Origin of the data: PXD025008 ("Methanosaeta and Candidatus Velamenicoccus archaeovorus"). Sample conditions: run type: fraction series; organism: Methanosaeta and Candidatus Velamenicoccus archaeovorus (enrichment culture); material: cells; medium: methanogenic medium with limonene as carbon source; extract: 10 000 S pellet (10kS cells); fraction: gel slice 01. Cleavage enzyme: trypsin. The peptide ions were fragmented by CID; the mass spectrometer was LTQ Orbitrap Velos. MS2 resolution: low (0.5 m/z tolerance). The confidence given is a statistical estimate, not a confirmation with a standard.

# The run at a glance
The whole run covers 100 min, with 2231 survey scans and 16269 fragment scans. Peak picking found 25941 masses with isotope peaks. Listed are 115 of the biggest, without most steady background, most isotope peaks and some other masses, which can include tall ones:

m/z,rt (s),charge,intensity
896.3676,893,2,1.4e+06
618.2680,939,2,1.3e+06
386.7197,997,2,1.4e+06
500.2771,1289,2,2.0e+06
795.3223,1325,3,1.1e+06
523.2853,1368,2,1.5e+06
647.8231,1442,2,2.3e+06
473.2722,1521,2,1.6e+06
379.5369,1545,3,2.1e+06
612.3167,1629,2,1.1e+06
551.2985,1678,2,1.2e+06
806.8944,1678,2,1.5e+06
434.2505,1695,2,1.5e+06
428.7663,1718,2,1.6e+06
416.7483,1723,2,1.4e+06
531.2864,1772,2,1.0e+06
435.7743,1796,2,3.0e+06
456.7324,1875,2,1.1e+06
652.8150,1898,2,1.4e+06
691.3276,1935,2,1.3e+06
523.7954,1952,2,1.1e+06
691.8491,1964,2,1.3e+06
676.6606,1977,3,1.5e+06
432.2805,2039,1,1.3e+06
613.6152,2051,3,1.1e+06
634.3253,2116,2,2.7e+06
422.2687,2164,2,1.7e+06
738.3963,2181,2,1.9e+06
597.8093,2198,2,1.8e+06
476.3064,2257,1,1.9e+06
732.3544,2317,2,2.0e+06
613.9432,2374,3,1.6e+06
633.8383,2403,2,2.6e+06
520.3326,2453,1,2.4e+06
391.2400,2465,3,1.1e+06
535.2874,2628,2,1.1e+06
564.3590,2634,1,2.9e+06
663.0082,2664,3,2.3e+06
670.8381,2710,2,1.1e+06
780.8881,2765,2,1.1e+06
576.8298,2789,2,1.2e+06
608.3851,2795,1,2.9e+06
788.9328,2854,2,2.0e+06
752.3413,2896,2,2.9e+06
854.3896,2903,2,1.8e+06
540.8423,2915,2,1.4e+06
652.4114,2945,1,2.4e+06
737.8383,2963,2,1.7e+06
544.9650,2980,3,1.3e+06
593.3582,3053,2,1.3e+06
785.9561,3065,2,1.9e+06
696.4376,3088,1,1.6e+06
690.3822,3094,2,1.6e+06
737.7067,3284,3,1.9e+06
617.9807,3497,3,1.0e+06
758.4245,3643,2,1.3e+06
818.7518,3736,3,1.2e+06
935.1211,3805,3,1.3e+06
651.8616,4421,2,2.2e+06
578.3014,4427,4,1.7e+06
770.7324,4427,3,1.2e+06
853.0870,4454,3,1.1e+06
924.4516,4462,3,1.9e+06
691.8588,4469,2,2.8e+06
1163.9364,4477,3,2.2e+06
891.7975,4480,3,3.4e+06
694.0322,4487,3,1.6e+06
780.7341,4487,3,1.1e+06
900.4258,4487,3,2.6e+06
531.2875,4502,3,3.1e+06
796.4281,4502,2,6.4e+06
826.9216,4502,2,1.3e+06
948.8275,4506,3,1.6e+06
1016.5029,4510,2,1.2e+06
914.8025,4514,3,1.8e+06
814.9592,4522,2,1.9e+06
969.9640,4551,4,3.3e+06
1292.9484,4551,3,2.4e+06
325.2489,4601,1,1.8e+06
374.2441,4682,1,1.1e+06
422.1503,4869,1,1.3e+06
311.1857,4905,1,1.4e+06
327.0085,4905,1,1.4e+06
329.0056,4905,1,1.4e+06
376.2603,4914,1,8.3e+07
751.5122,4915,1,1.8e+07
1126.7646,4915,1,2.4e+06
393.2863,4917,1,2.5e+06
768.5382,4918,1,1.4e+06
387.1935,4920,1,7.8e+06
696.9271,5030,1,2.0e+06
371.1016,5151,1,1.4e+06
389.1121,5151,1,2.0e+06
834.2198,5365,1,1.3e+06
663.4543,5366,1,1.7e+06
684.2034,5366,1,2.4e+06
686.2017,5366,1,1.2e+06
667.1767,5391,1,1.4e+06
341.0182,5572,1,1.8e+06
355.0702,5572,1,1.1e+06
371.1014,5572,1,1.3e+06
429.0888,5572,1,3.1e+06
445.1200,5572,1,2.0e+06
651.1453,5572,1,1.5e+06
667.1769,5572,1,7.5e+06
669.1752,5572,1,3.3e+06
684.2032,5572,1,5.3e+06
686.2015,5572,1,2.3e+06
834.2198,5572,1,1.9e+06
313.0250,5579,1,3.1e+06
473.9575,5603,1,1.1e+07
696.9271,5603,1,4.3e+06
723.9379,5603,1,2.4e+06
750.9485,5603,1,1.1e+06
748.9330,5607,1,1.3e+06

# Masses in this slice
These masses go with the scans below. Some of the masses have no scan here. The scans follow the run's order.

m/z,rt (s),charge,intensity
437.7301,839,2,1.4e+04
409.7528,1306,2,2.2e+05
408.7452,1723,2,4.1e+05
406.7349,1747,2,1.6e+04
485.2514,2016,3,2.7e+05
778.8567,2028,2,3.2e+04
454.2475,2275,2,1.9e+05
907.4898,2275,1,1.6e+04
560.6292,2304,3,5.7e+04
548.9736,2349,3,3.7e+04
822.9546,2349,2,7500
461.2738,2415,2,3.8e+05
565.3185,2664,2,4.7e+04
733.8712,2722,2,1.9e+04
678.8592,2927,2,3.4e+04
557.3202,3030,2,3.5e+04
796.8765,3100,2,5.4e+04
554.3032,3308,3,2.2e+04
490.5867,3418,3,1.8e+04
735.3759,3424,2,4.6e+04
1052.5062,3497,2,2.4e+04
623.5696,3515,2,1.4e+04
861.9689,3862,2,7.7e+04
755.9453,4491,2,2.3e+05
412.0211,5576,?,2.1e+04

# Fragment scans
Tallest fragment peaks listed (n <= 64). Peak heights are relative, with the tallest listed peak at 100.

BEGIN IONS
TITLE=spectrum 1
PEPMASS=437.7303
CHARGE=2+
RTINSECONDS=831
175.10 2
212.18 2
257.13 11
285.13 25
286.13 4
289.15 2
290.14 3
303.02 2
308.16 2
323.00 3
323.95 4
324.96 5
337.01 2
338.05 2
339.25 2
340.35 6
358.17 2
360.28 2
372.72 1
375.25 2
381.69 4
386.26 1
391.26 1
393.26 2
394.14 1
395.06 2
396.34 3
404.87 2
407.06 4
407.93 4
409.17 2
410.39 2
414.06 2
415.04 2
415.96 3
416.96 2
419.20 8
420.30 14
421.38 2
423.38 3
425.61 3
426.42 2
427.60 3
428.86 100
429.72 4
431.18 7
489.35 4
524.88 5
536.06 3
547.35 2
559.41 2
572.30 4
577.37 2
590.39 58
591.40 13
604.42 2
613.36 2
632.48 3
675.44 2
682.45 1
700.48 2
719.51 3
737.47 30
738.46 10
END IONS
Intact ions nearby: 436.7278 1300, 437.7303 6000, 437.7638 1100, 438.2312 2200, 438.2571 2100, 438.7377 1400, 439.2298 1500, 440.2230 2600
Peak identities:
m/z 489.35: y(4)+
m/z 590.39: y(5)+
m/z 737.47: y(6)+
m/z 285.13: b(2)+
m/z 613.36: b(5)+
m/z 572.30: y(5)-H2O+
m/z 719.51: y(6)-H2O+
m/z 257.13: a(2)+
m/z 428.86: parent-H2O++
m/z 591.40: y(5)+ 13C
m/z 738.46: y(6)+ 13C
Rank 1: HFTNLSR
ID confidence: probable
Could also be: none found

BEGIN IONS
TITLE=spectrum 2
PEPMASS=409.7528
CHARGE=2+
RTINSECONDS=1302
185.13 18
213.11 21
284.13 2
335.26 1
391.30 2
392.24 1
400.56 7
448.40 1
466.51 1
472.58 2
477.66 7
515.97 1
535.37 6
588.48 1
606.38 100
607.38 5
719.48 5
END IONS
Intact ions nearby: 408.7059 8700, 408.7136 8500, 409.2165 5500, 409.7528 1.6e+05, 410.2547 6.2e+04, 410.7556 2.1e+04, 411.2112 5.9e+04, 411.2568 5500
Peak identities:
m/z 335.26: y(3)+
m/z 535.37: y(5)+
m/z 606.38: y(6)+
m/z 719.48: y(7)+
m/z 213.11: b(2)+
m/z 284.13: b(3)+
m/z 185.13: a(2)+
m/z 607.38: y(6)+ 13C
Rank 1: VLASLSTK
ID confidence: secure
Could also be: none found

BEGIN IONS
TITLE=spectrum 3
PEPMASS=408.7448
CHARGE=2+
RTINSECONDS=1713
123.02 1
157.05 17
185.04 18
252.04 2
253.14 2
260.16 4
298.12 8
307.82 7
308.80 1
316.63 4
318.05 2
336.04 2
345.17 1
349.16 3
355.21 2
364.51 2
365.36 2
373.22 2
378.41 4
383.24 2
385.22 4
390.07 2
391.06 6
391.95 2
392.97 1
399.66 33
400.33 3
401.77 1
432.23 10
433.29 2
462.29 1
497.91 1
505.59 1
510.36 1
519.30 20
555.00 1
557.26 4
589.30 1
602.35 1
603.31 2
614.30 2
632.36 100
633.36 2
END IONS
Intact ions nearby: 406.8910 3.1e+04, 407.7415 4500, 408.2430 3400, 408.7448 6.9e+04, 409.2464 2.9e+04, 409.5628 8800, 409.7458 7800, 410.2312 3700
Peak identities:
m/z 260.16: y(2)+
m/z 432.23: y(4)+
m/z 519.30: y(5)+
m/z 632.36: y(6)+
m/z 316.63: y(6)++
m/z 185.04: b(2)+
m/z 298.12: b(3)+
m/z 385.22: b(4)+
m/z 557.26: b(6)+
m/z 157.05: a(2)+
m/z 399.66: parent-H2O++
m/z 433.29: y(4)+ 13C
m/z 633.36: y(6)+ 13C
Rank 1: AILSGDIK
ID confidence: secure
Could also be: none found

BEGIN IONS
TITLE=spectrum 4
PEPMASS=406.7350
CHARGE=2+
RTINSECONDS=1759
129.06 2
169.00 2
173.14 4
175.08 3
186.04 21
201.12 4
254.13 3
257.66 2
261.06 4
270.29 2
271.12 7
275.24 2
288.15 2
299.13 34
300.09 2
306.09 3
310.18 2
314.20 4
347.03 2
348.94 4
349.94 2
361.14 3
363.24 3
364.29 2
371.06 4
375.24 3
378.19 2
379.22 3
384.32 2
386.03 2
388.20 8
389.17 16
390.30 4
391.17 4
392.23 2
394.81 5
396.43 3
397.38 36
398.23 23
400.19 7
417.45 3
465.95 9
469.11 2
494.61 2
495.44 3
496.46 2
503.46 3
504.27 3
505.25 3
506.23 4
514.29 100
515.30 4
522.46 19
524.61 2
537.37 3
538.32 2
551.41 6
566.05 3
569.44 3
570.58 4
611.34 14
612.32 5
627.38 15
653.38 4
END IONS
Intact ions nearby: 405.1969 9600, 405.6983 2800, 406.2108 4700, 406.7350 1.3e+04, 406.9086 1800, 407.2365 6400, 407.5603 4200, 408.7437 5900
Peak identities:
m/z 175.08: y(1)+
m/z 288.15: y(2)+
m/z 514.29: y(4)+
m/z 627.38: y(5)+
m/z 186.04: b(2)+
m/z 299.13: b(3)+
m/z 169.00: b(2)-NH3+
m/z 378.19: b(4)-H2O+
m/z 379.22: b(4)-NH3+
m/z 397.38: parent-H2O++
m/z 515.30: y(4)+ 13C
Rank 1: ANIPELR
ID confidence: probable
Could also be: none found

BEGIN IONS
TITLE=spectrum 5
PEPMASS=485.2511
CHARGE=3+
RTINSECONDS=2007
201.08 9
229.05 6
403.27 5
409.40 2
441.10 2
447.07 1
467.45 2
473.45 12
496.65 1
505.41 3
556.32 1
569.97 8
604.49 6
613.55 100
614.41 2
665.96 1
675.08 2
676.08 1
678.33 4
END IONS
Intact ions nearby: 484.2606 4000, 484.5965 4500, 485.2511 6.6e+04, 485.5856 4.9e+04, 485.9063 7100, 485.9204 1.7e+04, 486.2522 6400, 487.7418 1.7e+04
Peak identities:
m/z 505.41: y(8)++
m/z 569.97: y(9)++
m/z 613.55: y(10)++
m/z 409.40: y(10)+++
m/z 229.05: b(2)+
m/z 604.49: y(10)-H2O++
m/z 201.08: a(2)+
Rank 1: DLSEQQLSHQLR
ID confidence: probable
Could also be: none found

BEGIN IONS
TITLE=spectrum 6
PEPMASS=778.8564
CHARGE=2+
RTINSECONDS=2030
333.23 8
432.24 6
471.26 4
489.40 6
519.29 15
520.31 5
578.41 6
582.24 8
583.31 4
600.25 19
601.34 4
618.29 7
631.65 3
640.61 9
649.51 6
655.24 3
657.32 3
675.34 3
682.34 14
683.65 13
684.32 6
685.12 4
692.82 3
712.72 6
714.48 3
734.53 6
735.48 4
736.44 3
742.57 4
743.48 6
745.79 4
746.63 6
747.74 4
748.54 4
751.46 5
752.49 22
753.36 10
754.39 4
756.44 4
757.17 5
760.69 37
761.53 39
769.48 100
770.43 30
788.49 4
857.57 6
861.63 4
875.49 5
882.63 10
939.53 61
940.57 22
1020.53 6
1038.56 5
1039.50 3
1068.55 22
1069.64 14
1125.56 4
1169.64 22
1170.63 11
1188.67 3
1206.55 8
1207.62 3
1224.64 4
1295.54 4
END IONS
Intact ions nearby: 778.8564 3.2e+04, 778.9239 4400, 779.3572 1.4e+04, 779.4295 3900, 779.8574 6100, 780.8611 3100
Peak identities:
m/z 333.23: y(3)+
m/z 432.24: y(4)+
m/z 519.29: y(5)+
m/z 682.34: y(6)+
m/z 769.48: y(7)+
m/z 882.63: y(8)+
m/z 939.53: y(9)+
m/z 1068.55: y(10)+
m/z 1169.64: y(11)+
m/z 649.51: y(12)++
m/z 618.29: b(6)+
m/z 675.34: b(7)+
m/z 788.49: b(8)+
m/z 875.49: b(9)+
m/z 1038.56: b(10)+
m/z 1125.56: b(11)+
m/z 1224.64: b(12)+
m/z 1295.54: b(13)+
m/z 751.46: y(7)-H2O+
m/z 752.49: y(7)-NH3+
m/z 640.61: y(12)-H2O++
m/z 471.26: b(5)-H2O+
m/z 600.25: b(6)-H2O+
m/z 657.32: b(7)-H2O+
m/z 1020.53: b(10)-H2O+
m/z 1206.55: b(12)-H2O+
m/z 520.31: y(5)+ 13C
m/z 753.36: y(7)-NH3+ 13C
m/z 940.57: y(9)+ 13C
m/z 1039.50: b(10)+ 13C
m/z 1069.64: y(10)+ 13C
m/z 1170.63: y(11)+ 13C
Rank 1: DGSQTEGISYSVADK
ID confidence: secure
Could also be: none found

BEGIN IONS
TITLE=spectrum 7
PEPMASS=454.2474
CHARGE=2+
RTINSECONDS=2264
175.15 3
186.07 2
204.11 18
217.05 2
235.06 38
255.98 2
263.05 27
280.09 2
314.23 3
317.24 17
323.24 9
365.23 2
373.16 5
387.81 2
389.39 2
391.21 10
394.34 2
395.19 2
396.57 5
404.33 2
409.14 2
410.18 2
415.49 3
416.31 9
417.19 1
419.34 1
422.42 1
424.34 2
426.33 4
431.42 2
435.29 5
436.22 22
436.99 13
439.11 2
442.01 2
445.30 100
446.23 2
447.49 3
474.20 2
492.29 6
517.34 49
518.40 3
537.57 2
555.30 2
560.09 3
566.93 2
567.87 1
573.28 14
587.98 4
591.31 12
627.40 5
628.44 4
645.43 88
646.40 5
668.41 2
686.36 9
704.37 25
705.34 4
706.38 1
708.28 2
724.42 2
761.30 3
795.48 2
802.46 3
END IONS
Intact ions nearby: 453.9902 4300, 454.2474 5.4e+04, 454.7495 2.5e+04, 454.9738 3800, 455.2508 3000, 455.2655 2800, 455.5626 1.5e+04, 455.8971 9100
Peak identities:
m/z 204.11: y(2)+
m/z 317.24: y(3)+
m/z 416.31: y(4)+
m/z 517.34: y(5)+
m/z 645.43: y(6)+
m/z 323.24: y(6)++
m/z 263.05: b(2)+
m/z 391.21: b(3)+
m/z 492.29: b(4)+
m/z 591.31: b(5)+
m/z 704.37: b(6)+
m/z 761.30: b(7)+
m/z 627.40: y(6)-H2O+
m/z 373.16: b(3)-H2O+
m/z 474.20: b(4)-H2O+
m/z 573.28: b(5)-H2O+
m/z 686.36: b(6)-H2O+
m/z 235.06: a(2)+
m/z 445.30: parent-H2O++
m/z 417.19: y(4)+ 13C
m/z 518.40: y(5)+ 13C
m/z 646.40: y(6)+ 13C
m/z 705.34: b(6)+ 13C
Rank 1: DFQTVIGK
ID confidence: secure
Could also be: none found

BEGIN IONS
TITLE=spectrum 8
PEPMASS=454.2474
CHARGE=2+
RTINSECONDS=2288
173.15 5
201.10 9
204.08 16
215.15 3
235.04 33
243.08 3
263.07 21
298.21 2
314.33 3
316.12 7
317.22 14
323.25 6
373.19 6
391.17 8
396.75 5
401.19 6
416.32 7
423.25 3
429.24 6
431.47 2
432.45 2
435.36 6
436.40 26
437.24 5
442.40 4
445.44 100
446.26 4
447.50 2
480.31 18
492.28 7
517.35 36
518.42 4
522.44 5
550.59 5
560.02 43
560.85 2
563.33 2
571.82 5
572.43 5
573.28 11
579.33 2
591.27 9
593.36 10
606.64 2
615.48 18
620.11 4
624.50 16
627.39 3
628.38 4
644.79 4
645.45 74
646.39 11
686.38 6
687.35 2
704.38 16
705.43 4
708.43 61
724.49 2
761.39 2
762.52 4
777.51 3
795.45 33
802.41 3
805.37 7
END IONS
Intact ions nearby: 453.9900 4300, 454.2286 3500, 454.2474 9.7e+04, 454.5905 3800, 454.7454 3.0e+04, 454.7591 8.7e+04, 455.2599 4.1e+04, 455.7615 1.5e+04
Same precursor as scan 7 and at about the same time. The peaks in common include scan 7's b(5)+, b(6)+, b(7)+, y(2)+, y(3)+, y(4)+, y(5)+ and y(6)+.
Peak identities:
m/z 204.08: y(2)+
m/z 317.22: y(3)+
m/z 416.32: y(4)+
m/z 517.35: y(5)+
m/z 645.45: y(6)+
m/z 263.07: b(2)+
m/z 391.17: b(3)+
m/z 492.28: b(4)+
m/z 591.27: b(5)+
m/z 704.38: b(6)+
m/z 761.39: b(7)+
m/z 627.39: y(6)-H2O+
m/z 628.38: y(6)-NH3+
m/z 373.19: b(3)-H2O+
m/z 573.28: b(5)-H2O+
m/z 686.38: b(6)-H2O+
m/z 235.04: a(2)+
m/z 563.33: a(5)+
m/z 445.44: parent-H2O++
m/z 518.42: y(5)+ 13C
m/z 646.39: y(6)+ 13C
m/z 705.43: b(6)+ 13C
Rank 1: DFQTVIGK
ID confidence: secure
Could also be: none found

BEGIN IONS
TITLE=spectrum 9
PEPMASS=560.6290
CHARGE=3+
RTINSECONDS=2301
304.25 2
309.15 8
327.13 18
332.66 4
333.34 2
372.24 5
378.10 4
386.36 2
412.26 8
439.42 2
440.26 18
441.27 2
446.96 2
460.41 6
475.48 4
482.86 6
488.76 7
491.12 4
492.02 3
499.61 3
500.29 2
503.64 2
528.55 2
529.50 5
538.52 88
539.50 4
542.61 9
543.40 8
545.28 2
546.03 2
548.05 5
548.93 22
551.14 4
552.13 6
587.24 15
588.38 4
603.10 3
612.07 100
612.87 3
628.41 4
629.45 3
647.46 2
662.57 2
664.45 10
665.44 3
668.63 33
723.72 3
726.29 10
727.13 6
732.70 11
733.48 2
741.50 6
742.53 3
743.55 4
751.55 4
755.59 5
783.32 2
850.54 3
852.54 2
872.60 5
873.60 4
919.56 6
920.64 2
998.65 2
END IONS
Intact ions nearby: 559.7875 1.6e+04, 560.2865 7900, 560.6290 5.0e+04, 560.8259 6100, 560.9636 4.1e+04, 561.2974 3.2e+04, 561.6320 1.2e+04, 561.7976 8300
Peak identities:
m/z 664.45: y(6)+
m/z 919.56: y(9)+
m/z 460.41: y(9)++
m/z 538.52: y(10)++
m/z 612.07: y(11)++
m/z 668.63: y(12)++
m/z 732.70: y(13)++
m/z 327.13: b(3)-H2O+
m/z 587.24: b(5)-H2O+
m/z 440.26: b(4)-H2O+ or y(12)-H2O+++
m/z 588.38: b(5)-H2O+ 13C
m/z 665.44: y(6)+ 13C
m/z 920.64: y(9)+ 13C
Rank 1: ESQLFRPASPYAVSK
ID confidence: secure
Could also be: none found

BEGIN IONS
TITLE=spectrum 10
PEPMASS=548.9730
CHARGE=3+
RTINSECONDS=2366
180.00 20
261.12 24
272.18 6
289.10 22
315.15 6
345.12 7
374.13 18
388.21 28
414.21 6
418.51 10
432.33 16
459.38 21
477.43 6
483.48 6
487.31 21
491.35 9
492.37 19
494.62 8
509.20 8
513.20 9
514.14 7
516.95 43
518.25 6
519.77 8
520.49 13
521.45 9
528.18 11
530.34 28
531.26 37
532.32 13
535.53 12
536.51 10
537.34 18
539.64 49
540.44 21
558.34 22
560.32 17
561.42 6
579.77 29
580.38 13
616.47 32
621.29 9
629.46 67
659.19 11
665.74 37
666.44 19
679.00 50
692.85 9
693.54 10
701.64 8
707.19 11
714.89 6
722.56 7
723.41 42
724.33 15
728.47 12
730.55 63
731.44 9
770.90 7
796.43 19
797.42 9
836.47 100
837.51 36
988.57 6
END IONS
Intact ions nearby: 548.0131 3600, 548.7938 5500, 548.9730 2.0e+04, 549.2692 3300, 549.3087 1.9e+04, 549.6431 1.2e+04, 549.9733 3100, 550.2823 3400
Peak identities:
m/z 289.10: y(3)+
m/z 388.21: y(4)+
m/z 487.31: y(5)+
m/z 558.34: y(6)+
m/z 459.38: y(9)++
m/z 616.47: y(12)++
m/z 665.74: y(13)++
m/z 730.55: y(14)++
m/z 315.15: b(3)+
m/z 414.21: b(4)+
m/z 728.47: b(7)+
m/z 988.57: b(9)+
m/z 494.62: b(9)++
m/z 579.77: b(11)++
m/z 629.46: b(12)++
m/z 679.00: b(13)++
m/z 272.18: y(3)-NH3+
m/z 535.53: b(10)-H2O++
Rank 1: NAEVSKVPYVAVVGGR
ID confidence: secure
Could also be: none found

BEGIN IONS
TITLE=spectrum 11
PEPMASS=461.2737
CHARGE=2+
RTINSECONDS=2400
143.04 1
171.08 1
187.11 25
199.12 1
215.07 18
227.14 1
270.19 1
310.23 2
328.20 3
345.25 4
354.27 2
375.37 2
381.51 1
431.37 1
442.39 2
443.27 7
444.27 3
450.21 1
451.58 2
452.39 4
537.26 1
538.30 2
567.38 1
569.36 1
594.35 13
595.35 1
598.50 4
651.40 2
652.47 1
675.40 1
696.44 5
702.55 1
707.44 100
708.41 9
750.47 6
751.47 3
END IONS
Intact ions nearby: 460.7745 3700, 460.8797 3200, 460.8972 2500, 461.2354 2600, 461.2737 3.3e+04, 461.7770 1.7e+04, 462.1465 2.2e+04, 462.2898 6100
Peak identities:
m/z 594.35: y(5)+
m/z 707.44: y(6)+
m/z 215.07: b(2)+
m/z 328.20: b(3)+
m/z 187.11: a(2)+
m/z 452.39: parent-H2O++
m/z 708.41: y(6)+ 13C
Rank 1: TILGNIYK
ID confidence: probable
Could also be: none found

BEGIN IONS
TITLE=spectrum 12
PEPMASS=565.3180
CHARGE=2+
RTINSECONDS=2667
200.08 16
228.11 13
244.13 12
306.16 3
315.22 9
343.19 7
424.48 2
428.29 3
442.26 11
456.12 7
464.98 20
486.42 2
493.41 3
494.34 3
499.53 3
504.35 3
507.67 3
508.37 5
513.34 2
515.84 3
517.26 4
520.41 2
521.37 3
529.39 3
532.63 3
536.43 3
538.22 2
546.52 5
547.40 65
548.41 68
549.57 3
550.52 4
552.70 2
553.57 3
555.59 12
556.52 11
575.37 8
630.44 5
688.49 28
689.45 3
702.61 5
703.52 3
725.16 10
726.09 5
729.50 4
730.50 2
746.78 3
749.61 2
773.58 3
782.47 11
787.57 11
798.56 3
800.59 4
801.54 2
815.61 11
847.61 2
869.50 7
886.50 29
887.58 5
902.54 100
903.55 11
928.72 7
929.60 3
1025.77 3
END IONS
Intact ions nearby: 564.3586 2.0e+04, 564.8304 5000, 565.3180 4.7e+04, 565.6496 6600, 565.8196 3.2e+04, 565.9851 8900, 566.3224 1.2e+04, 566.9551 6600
Peak identities:
m/z 244.13: y(2)+
m/z 428.29: y(4)+
m/z 575.37: y(5)+
m/z 688.49: y(6)+
m/z 787.57: y(7)+
m/z 902.54: y(8)+
m/z 508.37: y(9)++
m/z 228.11: b(2)+
m/z 343.19: b(3)+
m/z 442.26: b(4)+
m/z 815.61: b(7)+
m/z 886.50: b(8)+
m/z 869.50: b(8)-NH3+
m/z 200.08: a(2)+
m/z 315.22: y(3)+ or a(3)+
m/z 689.45: y(6)+ 13C
m/z 887.58: b(8)+ 13C
m/z 903.55: y(8)+ 13C
Rank 1: NIDVIM[Oxidation]IAPK
ID confidence: secure
Could also be: none found

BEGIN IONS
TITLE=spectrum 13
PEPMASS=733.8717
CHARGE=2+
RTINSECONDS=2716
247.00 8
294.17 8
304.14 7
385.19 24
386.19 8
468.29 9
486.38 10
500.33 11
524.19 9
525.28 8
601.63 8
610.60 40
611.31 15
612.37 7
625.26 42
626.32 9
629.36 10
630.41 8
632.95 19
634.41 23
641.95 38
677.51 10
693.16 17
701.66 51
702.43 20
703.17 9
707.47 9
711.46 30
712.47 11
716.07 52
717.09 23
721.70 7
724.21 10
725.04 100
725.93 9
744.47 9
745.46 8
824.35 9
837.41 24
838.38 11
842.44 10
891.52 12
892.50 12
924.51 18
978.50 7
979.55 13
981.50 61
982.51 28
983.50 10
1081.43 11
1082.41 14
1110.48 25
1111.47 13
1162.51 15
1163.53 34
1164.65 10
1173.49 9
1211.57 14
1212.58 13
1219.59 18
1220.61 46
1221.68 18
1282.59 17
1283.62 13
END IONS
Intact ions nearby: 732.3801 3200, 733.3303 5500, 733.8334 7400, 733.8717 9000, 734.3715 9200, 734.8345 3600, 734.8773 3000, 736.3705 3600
Peak identities:
m/z 294.17: y(2)+
m/z 524.19: y(4)+
m/z 625.26: y(5)+
m/z 837.41: y(7)+
m/z 924.51: y(8)+
m/z 981.50: y(9)+
m/z 1110.48: y(10)+
m/z 1211.57: y(11)+
m/z 1282.59: y(12)+
m/z 641.95: y(12)++
m/z 677.51: y(13)++
m/z 486.38: b(5)+
m/z 842.44: b(9)+
m/z 1173.49: b(12)+
m/z 468.29: b(5)-H2O+
m/z 824.35: b(9)-H2O+
m/z 725.04: parent-H2O++
m/z 626.32: y(5)+ 13C
m/z 838.38: y(7)+ 13C
m/z 982.51: y(9)+ 13C
m/z 1111.47: y(10)+ 13C
m/z 1212.58: y(11)+ 13C
m/z 1283.62: y(12)+ 13C
Rank 1: IAATEGSVITDDFK
ID confidence: secure
Could also be: none found

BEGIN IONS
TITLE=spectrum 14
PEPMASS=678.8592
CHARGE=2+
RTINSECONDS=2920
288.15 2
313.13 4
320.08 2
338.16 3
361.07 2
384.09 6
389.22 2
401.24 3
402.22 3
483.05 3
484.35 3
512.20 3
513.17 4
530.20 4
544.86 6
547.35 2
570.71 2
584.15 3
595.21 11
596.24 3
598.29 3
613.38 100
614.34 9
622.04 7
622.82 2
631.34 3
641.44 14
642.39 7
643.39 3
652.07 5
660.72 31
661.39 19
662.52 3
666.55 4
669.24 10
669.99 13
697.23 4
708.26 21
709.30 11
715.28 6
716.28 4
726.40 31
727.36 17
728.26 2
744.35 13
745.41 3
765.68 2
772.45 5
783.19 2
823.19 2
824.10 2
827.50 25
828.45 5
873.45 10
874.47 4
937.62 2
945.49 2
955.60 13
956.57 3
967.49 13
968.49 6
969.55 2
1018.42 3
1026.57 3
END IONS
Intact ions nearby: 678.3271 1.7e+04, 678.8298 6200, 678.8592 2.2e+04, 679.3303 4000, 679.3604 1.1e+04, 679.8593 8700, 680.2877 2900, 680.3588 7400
Peak identities:
m/z 288.15: y(2)+
m/z 401.24: y(3)+
m/z 613.38: y(5)+
m/z 726.40: y(6)+
m/z 827.50: y(7)+
m/z 955.60: y(8)+
m/z 1026.57: y(9)+
m/z 402.22: b(4)+
m/z 530.20: b(5)+
m/z 631.34: b(6)+
m/z 744.35: b(7)+
m/z 937.62: y(8)-H2O+
m/z 313.13: b(3)-H2O+
m/z 384.09: b(4)-H2O+
m/z 512.20: b(5)-H2O+
m/z 513.17: b(5)-NH3+
m/z 669.99: parent-H2O++
m/z 614.34: y(5)+ 13C
m/z 745.41: b(7)+ 13C
m/z 828.45: y(7)+ 13C
Rank 1: ESNAQTIPDILR
ID confidence: secure
Could also be: none found

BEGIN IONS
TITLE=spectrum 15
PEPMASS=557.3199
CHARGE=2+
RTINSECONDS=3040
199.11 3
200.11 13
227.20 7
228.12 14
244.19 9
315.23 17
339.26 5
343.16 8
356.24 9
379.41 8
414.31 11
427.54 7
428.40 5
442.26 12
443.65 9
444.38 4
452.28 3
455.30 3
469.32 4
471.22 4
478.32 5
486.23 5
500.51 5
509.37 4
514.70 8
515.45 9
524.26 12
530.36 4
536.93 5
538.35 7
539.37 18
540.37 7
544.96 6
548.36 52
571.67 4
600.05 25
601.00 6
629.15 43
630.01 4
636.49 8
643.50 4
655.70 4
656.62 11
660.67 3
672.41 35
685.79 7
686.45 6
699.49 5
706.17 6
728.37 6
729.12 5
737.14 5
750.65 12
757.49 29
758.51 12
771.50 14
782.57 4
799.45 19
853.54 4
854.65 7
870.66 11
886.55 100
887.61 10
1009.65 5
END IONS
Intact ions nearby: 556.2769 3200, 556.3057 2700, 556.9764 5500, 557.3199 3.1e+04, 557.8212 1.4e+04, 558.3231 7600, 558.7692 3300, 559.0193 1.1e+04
Compared with scan 12, this peptide measures about 16.00 Da lighter. Shared peaks include scan 12's b(2)+, b(3)+, b(4)+ and y(2)+. Moved by the same mass: scan 12's b(7)+ to 799.45, y(6)+ to 672.41, y(7)+ to 771.50, y(8)+ to 886.55.
Peak identities:
m/z 244.19: y(2)+
m/z 672.41: y(6)+
m/z 771.50: y(7)+
m/z 886.55: y(8)+
m/z 228.12: b(2)+
m/z 343.16: b(3)+
m/z 442.26: b(4)+
m/z 686.45: b(6)+
m/z 799.45: b(7)+
m/z 227.20: y(2)-NH3+
m/z 538.35: b(5)-NH3+
m/z 853.54: b(8)-NH3+
m/z 200.11: a(2)+
m/z 414.31: a(4)+
m/z 315.23: y(3)+ or a(3)+
m/z 548.36: parent-H2O++
m/z 887.61: y(8)+ 13C
Rank 1: NIDVIMIAPK
ID confidence: secure
Could also be: none found

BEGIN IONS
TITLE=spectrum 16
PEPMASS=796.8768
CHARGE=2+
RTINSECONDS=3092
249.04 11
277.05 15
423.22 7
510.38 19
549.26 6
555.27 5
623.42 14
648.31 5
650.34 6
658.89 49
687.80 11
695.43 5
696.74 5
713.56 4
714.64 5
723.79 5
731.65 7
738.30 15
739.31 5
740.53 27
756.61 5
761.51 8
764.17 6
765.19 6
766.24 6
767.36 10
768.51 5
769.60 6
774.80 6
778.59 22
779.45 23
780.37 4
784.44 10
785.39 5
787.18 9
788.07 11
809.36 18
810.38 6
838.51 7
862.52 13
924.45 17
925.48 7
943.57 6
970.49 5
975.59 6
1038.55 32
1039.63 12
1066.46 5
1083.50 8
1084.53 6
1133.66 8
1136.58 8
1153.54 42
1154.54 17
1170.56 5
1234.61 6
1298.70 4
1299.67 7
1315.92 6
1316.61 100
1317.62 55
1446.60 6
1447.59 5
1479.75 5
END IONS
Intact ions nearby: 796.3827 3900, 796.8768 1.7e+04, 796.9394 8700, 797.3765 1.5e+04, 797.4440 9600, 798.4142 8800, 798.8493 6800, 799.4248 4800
Peak identities:
m/z 423.22: y(3)+
m/z 510.38: y(4)+
m/z 623.42: y(5)+
m/z 738.30: y(6)+
m/z 809.36: y(7)+
m/z 924.45: y(8)+
m/z 1038.55: y(9)+
m/z 1153.54: y(10)+
m/z 1316.61: y(11)+
m/z 658.89: y(11)++
m/z 1479.75: y(12)+
m/z 740.53: y(12)++
m/z 277.05: b(2)+
m/z 555.27: b(4)+
m/z 784.44: b(6)+
m/z 970.49: b(8)+
m/z 1083.50: b(9)+
m/z 1170.56: b(10)+
m/z 1446.60: b(12)+
m/z 1136.58: y(10)-NH3+
m/z 1298.70: y(11)-H2O+
m/z 1299.67: y(11)-NH3+
m/z 767.36: b(6)-NH3+
m/z 1066.46: b(9)-NH3+
m/z 249.04: a(2)+
m/z 788.07: parent-H2O++
m/z 739.31: y(6)+ 13C
m/z 768.51: b(6)-NH3+ 13C
m/z 785.39: b(6)+ 13C
m/z 810.38: y(7)+ 13C
m/z 925.48: y(8)+ 13C
m/z 1039.63: y(9)+ 13C
m/z 1084.53: b(9)+ 13C
m/z 1154.54: y(10)+ 13C
m/z 1317.62: y(11)+ 13C
m/z 1447.59: b(12)+ 13C
Rank 1: IYYDNDADLSYLK
ID confidence: secure
Could also be: none found

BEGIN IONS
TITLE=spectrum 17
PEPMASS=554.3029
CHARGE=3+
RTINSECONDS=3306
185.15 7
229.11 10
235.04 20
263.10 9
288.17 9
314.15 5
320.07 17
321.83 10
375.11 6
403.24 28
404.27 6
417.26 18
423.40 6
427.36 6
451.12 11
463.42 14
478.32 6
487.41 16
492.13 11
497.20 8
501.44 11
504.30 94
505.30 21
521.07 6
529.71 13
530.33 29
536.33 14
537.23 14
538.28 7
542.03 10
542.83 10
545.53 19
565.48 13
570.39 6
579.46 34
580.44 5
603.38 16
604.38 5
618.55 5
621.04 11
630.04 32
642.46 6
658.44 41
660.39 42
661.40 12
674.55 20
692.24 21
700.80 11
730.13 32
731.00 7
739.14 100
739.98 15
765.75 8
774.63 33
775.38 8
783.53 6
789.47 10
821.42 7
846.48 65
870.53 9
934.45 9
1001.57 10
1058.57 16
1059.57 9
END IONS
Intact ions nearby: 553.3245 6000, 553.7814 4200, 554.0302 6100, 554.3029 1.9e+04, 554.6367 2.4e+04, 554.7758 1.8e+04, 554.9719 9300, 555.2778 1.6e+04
Peak identities:
m/z 403.24: y(3)+
m/z 504.30: y(4)+
m/z 603.38: y(5)+
m/z 660.39: y(6)+
m/z 497.20: y(9)++
m/z 674.55: y(12)++
m/z 739.14: y(13)++
m/z 774.63: y(14)++
m/z 185.15: b(2)+
m/z 314.15: b(3)+
m/z 427.36: b(4)+
m/z 783.53: b(7)+
m/z 870.53: b(8)+
m/z 1001.57: b(9)+
m/z 501.44: b(9)++
m/z 1058.57: b(10)+
m/z 529.71: b(10)++
m/z 579.46: b(11)++
m/z 630.04: b(12)++
m/z 642.46: y(6)-H2O+
m/z 730.13: y(13)-H2O++
m/z 570.39: b(11)-H2O++
m/z 621.04: b(12)-H2O++
m/z 404.27: y(3)+ 13C
m/z 505.30: y(4)+ 13C
m/z 604.38: y(5)+ 13C
m/z 661.40: y(6)+ 13C
m/z 1059.57: b(10)+ 13C
Rank 1: IAELKLDSMGVTIDR
ID confidence: secure
Could also be: none found

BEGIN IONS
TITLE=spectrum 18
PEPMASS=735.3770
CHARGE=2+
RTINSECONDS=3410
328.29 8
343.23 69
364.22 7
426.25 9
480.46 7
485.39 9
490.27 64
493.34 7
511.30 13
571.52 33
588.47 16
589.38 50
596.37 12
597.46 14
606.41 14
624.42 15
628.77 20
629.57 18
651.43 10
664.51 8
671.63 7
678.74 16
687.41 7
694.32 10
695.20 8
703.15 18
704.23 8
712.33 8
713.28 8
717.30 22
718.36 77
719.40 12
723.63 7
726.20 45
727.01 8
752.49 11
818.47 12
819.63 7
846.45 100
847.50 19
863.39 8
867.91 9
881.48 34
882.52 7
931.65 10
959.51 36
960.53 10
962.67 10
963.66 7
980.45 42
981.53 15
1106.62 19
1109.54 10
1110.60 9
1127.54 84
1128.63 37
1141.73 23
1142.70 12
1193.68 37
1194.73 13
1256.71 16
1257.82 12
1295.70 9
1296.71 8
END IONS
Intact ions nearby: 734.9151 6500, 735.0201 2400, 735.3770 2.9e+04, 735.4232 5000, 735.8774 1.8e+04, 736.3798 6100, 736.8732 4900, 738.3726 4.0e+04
Peak identities:
m/z 343.23: y(3)+
m/z 490.27: y(4)+
m/z 589.38: y(5)+
m/z 718.36: y(6)+
m/z 846.45: y(7)+
m/z 959.51: y(8)+
m/z 480.46: y(8)++
m/z 1106.62: y(9)+
m/z 1193.68: y(10)+
m/z 597.46: y(10)++
m/z 364.22: b(3)+
m/z 511.30: b(4)+
m/z 624.42: b(5)+
m/z 752.49: b(6)+
m/z 881.48: b(7)+
m/z 980.45: b(8)+
m/z 1127.54: b(9)+
m/z 1295.70: b(11)+
m/z 493.34: b(4)-H2O+
m/z 606.41: b(5)-H2O+
m/z 863.39: b(7)-H2O+
m/z 1109.54: b(9)-H2O+
m/z 596.37: a(5)+
m/z 726.20: parent-H2O++
m/z 719.40: y(6)+ 13C
m/z 847.50: y(7)+ 13C
m/z 882.52: b(7)+ 13C
m/z 960.53: y(8)+ 13C
m/z 981.53: b(8)+ 13C
m/z 1110.60: b(9)-H2O+ 13C
m/z 1128.63: b(9)+ 13C
m/z 1194.73: y(10)+ 13C
m/z 1296.71: b(11)+ 13C
Rank 1: IYSFLQEVM[Oxidation]PAR
ID confidence: secure
Could also be: none found

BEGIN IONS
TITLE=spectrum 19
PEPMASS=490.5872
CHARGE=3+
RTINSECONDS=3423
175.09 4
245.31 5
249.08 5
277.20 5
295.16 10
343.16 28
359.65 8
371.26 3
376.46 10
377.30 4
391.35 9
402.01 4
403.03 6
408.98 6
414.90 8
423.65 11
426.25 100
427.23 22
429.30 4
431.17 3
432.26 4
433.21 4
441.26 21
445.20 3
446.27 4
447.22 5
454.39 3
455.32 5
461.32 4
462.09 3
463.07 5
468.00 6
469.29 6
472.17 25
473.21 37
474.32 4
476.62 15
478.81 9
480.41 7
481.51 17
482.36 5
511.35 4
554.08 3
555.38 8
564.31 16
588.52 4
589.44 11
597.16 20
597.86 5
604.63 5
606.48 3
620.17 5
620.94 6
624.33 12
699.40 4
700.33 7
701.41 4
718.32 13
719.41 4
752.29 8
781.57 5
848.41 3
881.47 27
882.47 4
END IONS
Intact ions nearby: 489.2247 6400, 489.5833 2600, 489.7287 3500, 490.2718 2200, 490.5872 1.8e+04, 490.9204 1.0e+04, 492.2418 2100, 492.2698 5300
The same neutral mass as scan 18, in a different charge state and at about the same time. The peaks in common include that scan's b(5)+, b(6)+, b(7)+, y(3)+, y(5)+, y(6)+, y(8)++ and y(10)++.
Peak identities:
m/z 175.09: y(1)+
m/z 343.16: y(3)+
m/z 589.44: y(5)+
m/z 295.16: y(5)++
m/z 718.32: y(6)+
m/z 359.65: y(6)++
m/z 423.65: y(7)++
m/z 480.41: y(8)++
m/z 597.16: y(10)++
m/z 277.20: b(2)+
m/z 511.35: b(4)+
m/z 624.33: b(5)+
m/z 752.29: b(6)+
m/z 881.47: b(7)+
m/z 441.26: b(7)++
m/z 564.31: b(9)++
m/z 472.17: y(4)-H2O+
m/z 473.21: y(4)-NH3+
m/z 555.38: b(9)-H2O++
m/z 474.32: y(4)-NH3+ 13C
m/z 719.41: y(6)+ 13C
m/z 882.47: b(7)+ 13C
Rank 1: IYSFLQEVM[Oxidation]PAR
ID confidence: secure
Could also be: none found

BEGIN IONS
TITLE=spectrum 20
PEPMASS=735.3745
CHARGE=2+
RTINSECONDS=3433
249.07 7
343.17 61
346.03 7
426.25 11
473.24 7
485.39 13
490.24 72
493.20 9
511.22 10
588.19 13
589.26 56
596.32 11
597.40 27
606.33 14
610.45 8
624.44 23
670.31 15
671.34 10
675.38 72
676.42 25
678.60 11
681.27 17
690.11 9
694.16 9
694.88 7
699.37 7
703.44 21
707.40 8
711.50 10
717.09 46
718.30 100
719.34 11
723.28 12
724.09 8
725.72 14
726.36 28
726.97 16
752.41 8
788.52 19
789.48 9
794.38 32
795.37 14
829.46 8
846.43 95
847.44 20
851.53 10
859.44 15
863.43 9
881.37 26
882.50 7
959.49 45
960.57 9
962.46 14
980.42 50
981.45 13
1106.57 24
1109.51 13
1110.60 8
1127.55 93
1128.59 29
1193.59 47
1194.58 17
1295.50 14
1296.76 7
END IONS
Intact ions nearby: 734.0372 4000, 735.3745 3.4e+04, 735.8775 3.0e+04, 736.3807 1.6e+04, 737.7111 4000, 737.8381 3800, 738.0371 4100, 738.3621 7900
Same precursor as scan 18 and at about the same time. Recurring here: that scan's y(4)+, y(5)+, y(6)+, y(7)+, y(8)+, y(9)+, y(10)+ and y(10)++.
Peak identities:
m/z 343.17: y(3)+
m/z 490.24: y(4)+
m/z 589.26: y(5)+
m/z 718.30: y(6)+
m/z 846.43: y(7)+
m/z 959.49: y(8)+
m/z 1106.57: y(9)+
m/z 1193.59: y(10)+
m/z 597.40: y(10)++
m/z 511.22: b(4)+
m/z 624.44: b(5)+
m/z 752.41: b(6)+
m/z 881.37: b(7)+
m/z 980.42: b(8)+
m/z 1127.55: b(9)+
m/z 1295.50: b(11)+
m/z 473.24: y(4)-NH3+
m/z 829.46: y(7)-NH3+
m/z 346.03: b(3)-H2O+
m/z 493.20: b(4)-H2O+
m/z 606.33: b(5)-H2O+
m/z 863.43: b(7)-H2O+
m/z 962.46: b(8)-H2O+
m/z 1109.51: b(9)-H2O+
m/z 249.07: a(2)+
m/z 596.32: a(5)+
m/z 726.36: parent-H2O++
m/z 719.34: y(6)+ 13C
m/z 847.44: y(7)+ 13C
m/z 882.50: b(7)+ 13C
m/z 960.57: y(8)+ 13C
m/z 981.45: b(8)+ 13C
m/z 1128.59: b(9)+ 13C
m/z 1194.58: y(10)+ 13C
Rank 1: IYSFLQEVM[Oxidation]PAR
ID confidence: secure
Could also be: none found

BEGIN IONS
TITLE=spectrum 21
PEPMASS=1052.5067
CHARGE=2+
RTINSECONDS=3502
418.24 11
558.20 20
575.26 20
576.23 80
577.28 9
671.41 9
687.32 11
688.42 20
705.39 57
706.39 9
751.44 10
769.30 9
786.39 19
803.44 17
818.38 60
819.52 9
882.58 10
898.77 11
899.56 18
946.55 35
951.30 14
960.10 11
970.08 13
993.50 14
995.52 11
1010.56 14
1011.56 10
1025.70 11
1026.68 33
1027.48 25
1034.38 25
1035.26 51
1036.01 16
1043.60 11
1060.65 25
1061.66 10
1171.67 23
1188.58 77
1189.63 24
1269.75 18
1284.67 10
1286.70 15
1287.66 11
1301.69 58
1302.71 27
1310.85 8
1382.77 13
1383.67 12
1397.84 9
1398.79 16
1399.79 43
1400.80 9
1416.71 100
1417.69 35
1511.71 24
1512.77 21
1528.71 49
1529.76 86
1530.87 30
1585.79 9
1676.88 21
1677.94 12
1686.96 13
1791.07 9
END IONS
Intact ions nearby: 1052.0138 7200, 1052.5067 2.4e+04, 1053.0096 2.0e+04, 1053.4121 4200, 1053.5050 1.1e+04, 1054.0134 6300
Peak identities: no ion series assigned
Rank 1: no reliable match

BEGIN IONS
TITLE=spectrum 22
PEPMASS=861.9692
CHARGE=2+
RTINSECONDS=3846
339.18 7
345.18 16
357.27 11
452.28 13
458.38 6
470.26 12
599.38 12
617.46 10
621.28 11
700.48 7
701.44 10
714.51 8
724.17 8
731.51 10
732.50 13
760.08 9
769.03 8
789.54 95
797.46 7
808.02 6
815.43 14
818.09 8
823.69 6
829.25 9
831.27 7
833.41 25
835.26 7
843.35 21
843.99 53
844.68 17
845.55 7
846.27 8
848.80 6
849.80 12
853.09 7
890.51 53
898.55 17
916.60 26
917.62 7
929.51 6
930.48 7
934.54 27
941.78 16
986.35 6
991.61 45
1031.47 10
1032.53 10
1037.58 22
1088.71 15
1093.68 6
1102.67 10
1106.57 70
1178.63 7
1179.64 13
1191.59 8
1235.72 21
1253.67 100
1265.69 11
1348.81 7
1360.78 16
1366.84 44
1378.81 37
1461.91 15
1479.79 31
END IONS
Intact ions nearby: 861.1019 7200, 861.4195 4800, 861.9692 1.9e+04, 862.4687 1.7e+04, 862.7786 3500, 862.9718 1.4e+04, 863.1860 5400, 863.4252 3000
Peak identities:
m/z 345.18: y(3)+
m/z 458.38: y(4)+
m/z 621.28: y(5)+
m/z 789.54: y(7)+
m/z 890.51: y(8)+
m/z 991.61: y(9)+
m/z 1106.57: y(10)+
m/z 1253.67: y(11)+
m/z 1366.84: y(12)+
m/z 769.03: y(14)++
m/z 357.27: b(4)+
m/z 470.26: b(5)+
m/z 617.46: b(6)+
m/z 732.50: b(7)+
m/z 833.41: b(8)+
m/z 934.54: b(9)+
m/z 1031.47: b(10)+
m/z 1102.67: b(11)+
m/z 1265.69: b(12)+
m/z 1378.81: b(13)+
m/z 1479.79: b(14)+
m/z 1235.72: y(11)-H2O+
m/z 1348.81: y(12)-H2O+
m/z 760.08: y(14)-H2O++
m/z 339.18: b(4)-H2O+
m/z 452.28: b(5)-H2O+
m/z 599.38: b(6)-H2O+
m/z 714.51: b(7)-H2O+
m/z 815.43: b(8)-H2O+
m/z 916.60: b(9)-H2O+
m/z 1360.78: b(13)-H2O+
m/z 853.09: parent-H2O++
m/z 917.62: b(9)-H2O+ 13C
Rank 1: SVAVLFDTTPAYLTPK
ID confidence: secure
Could also be: none found

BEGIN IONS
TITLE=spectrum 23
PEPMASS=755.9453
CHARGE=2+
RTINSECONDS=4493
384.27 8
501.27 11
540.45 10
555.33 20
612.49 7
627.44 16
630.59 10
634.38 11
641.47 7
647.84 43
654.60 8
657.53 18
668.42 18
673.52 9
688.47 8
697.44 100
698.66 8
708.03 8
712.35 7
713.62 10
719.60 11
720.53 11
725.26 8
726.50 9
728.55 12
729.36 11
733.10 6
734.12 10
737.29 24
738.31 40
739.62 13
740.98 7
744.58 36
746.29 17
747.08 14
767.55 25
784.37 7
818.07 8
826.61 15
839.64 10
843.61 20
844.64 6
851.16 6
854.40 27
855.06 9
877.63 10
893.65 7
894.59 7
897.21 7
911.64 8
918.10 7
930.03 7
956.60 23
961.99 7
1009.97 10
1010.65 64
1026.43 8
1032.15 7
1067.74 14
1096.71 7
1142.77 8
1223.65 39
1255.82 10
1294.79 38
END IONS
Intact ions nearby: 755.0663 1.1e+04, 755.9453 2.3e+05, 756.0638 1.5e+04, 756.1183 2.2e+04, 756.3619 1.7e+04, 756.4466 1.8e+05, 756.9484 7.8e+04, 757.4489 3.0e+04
Peak identities:
m/z 501.27: y(6)+
m/z 657.53: y(8)+
m/z 744.58: y(9)+
m/z 843.61: y(10)+
m/z 956.60: y(11)+
m/z 1142.77: y(13)+
m/z 1255.82: y(14)+
m/z 555.33: b(6)+
m/z 668.42: b(7)+
m/z 767.55: b(8)+
m/z 854.40: b(9)+
m/z 911.64: b(10)+
m/z 1010.65: b(11)+
m/z 1067.74: b(12)+
m/z 1223.65: b(14)+
m/z 1294.79: b(15)+
m/z 726.50: y(9)-H2O+
m/z 893.65: b(10)-H2O+
m/z 1096.71: a(13)+
m/z 844.64: y(10)+ 13C
Rank 1: AAIIGEIVSGVGGVAVV
ID confidence: secure
Could also be: none found

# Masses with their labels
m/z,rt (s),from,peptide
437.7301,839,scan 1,HFTNLSR
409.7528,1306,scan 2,VLASLSTK
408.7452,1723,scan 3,AILSGDIK
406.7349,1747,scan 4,ANIPELR
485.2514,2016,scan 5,DLSEQQLSHQLR
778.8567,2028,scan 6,DGSQTEGISYSVADK
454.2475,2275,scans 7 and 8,DFQTVIGK
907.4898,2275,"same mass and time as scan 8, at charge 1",DFQTVIGK
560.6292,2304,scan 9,ESQLFRPASPYAVSK
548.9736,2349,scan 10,NAEVSKVPYVAVVGGR
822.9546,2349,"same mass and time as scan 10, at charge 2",NAEVSKVPYVAVVGGR
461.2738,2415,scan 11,TILGNIYK
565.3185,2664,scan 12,NIDVIM[Oxidation]IAPK
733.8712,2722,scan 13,IAATEGSVITDDFK
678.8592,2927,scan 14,ESNAQTIPDILR
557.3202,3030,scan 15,NIDVIMIAPK
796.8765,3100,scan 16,IYYDNDADLSYLK
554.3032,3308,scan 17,IAELKLDSMGVTIDR
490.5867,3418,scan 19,IYSFLQEVM[Oxidation]PAR
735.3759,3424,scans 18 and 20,IYSFLQEVM[Oxidation]PAR
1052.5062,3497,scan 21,unlabelled
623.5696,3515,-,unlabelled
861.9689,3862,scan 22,SVAVLFDTTPAYLTPK
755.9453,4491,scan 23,AAIIGEIVSGVGGVAVV
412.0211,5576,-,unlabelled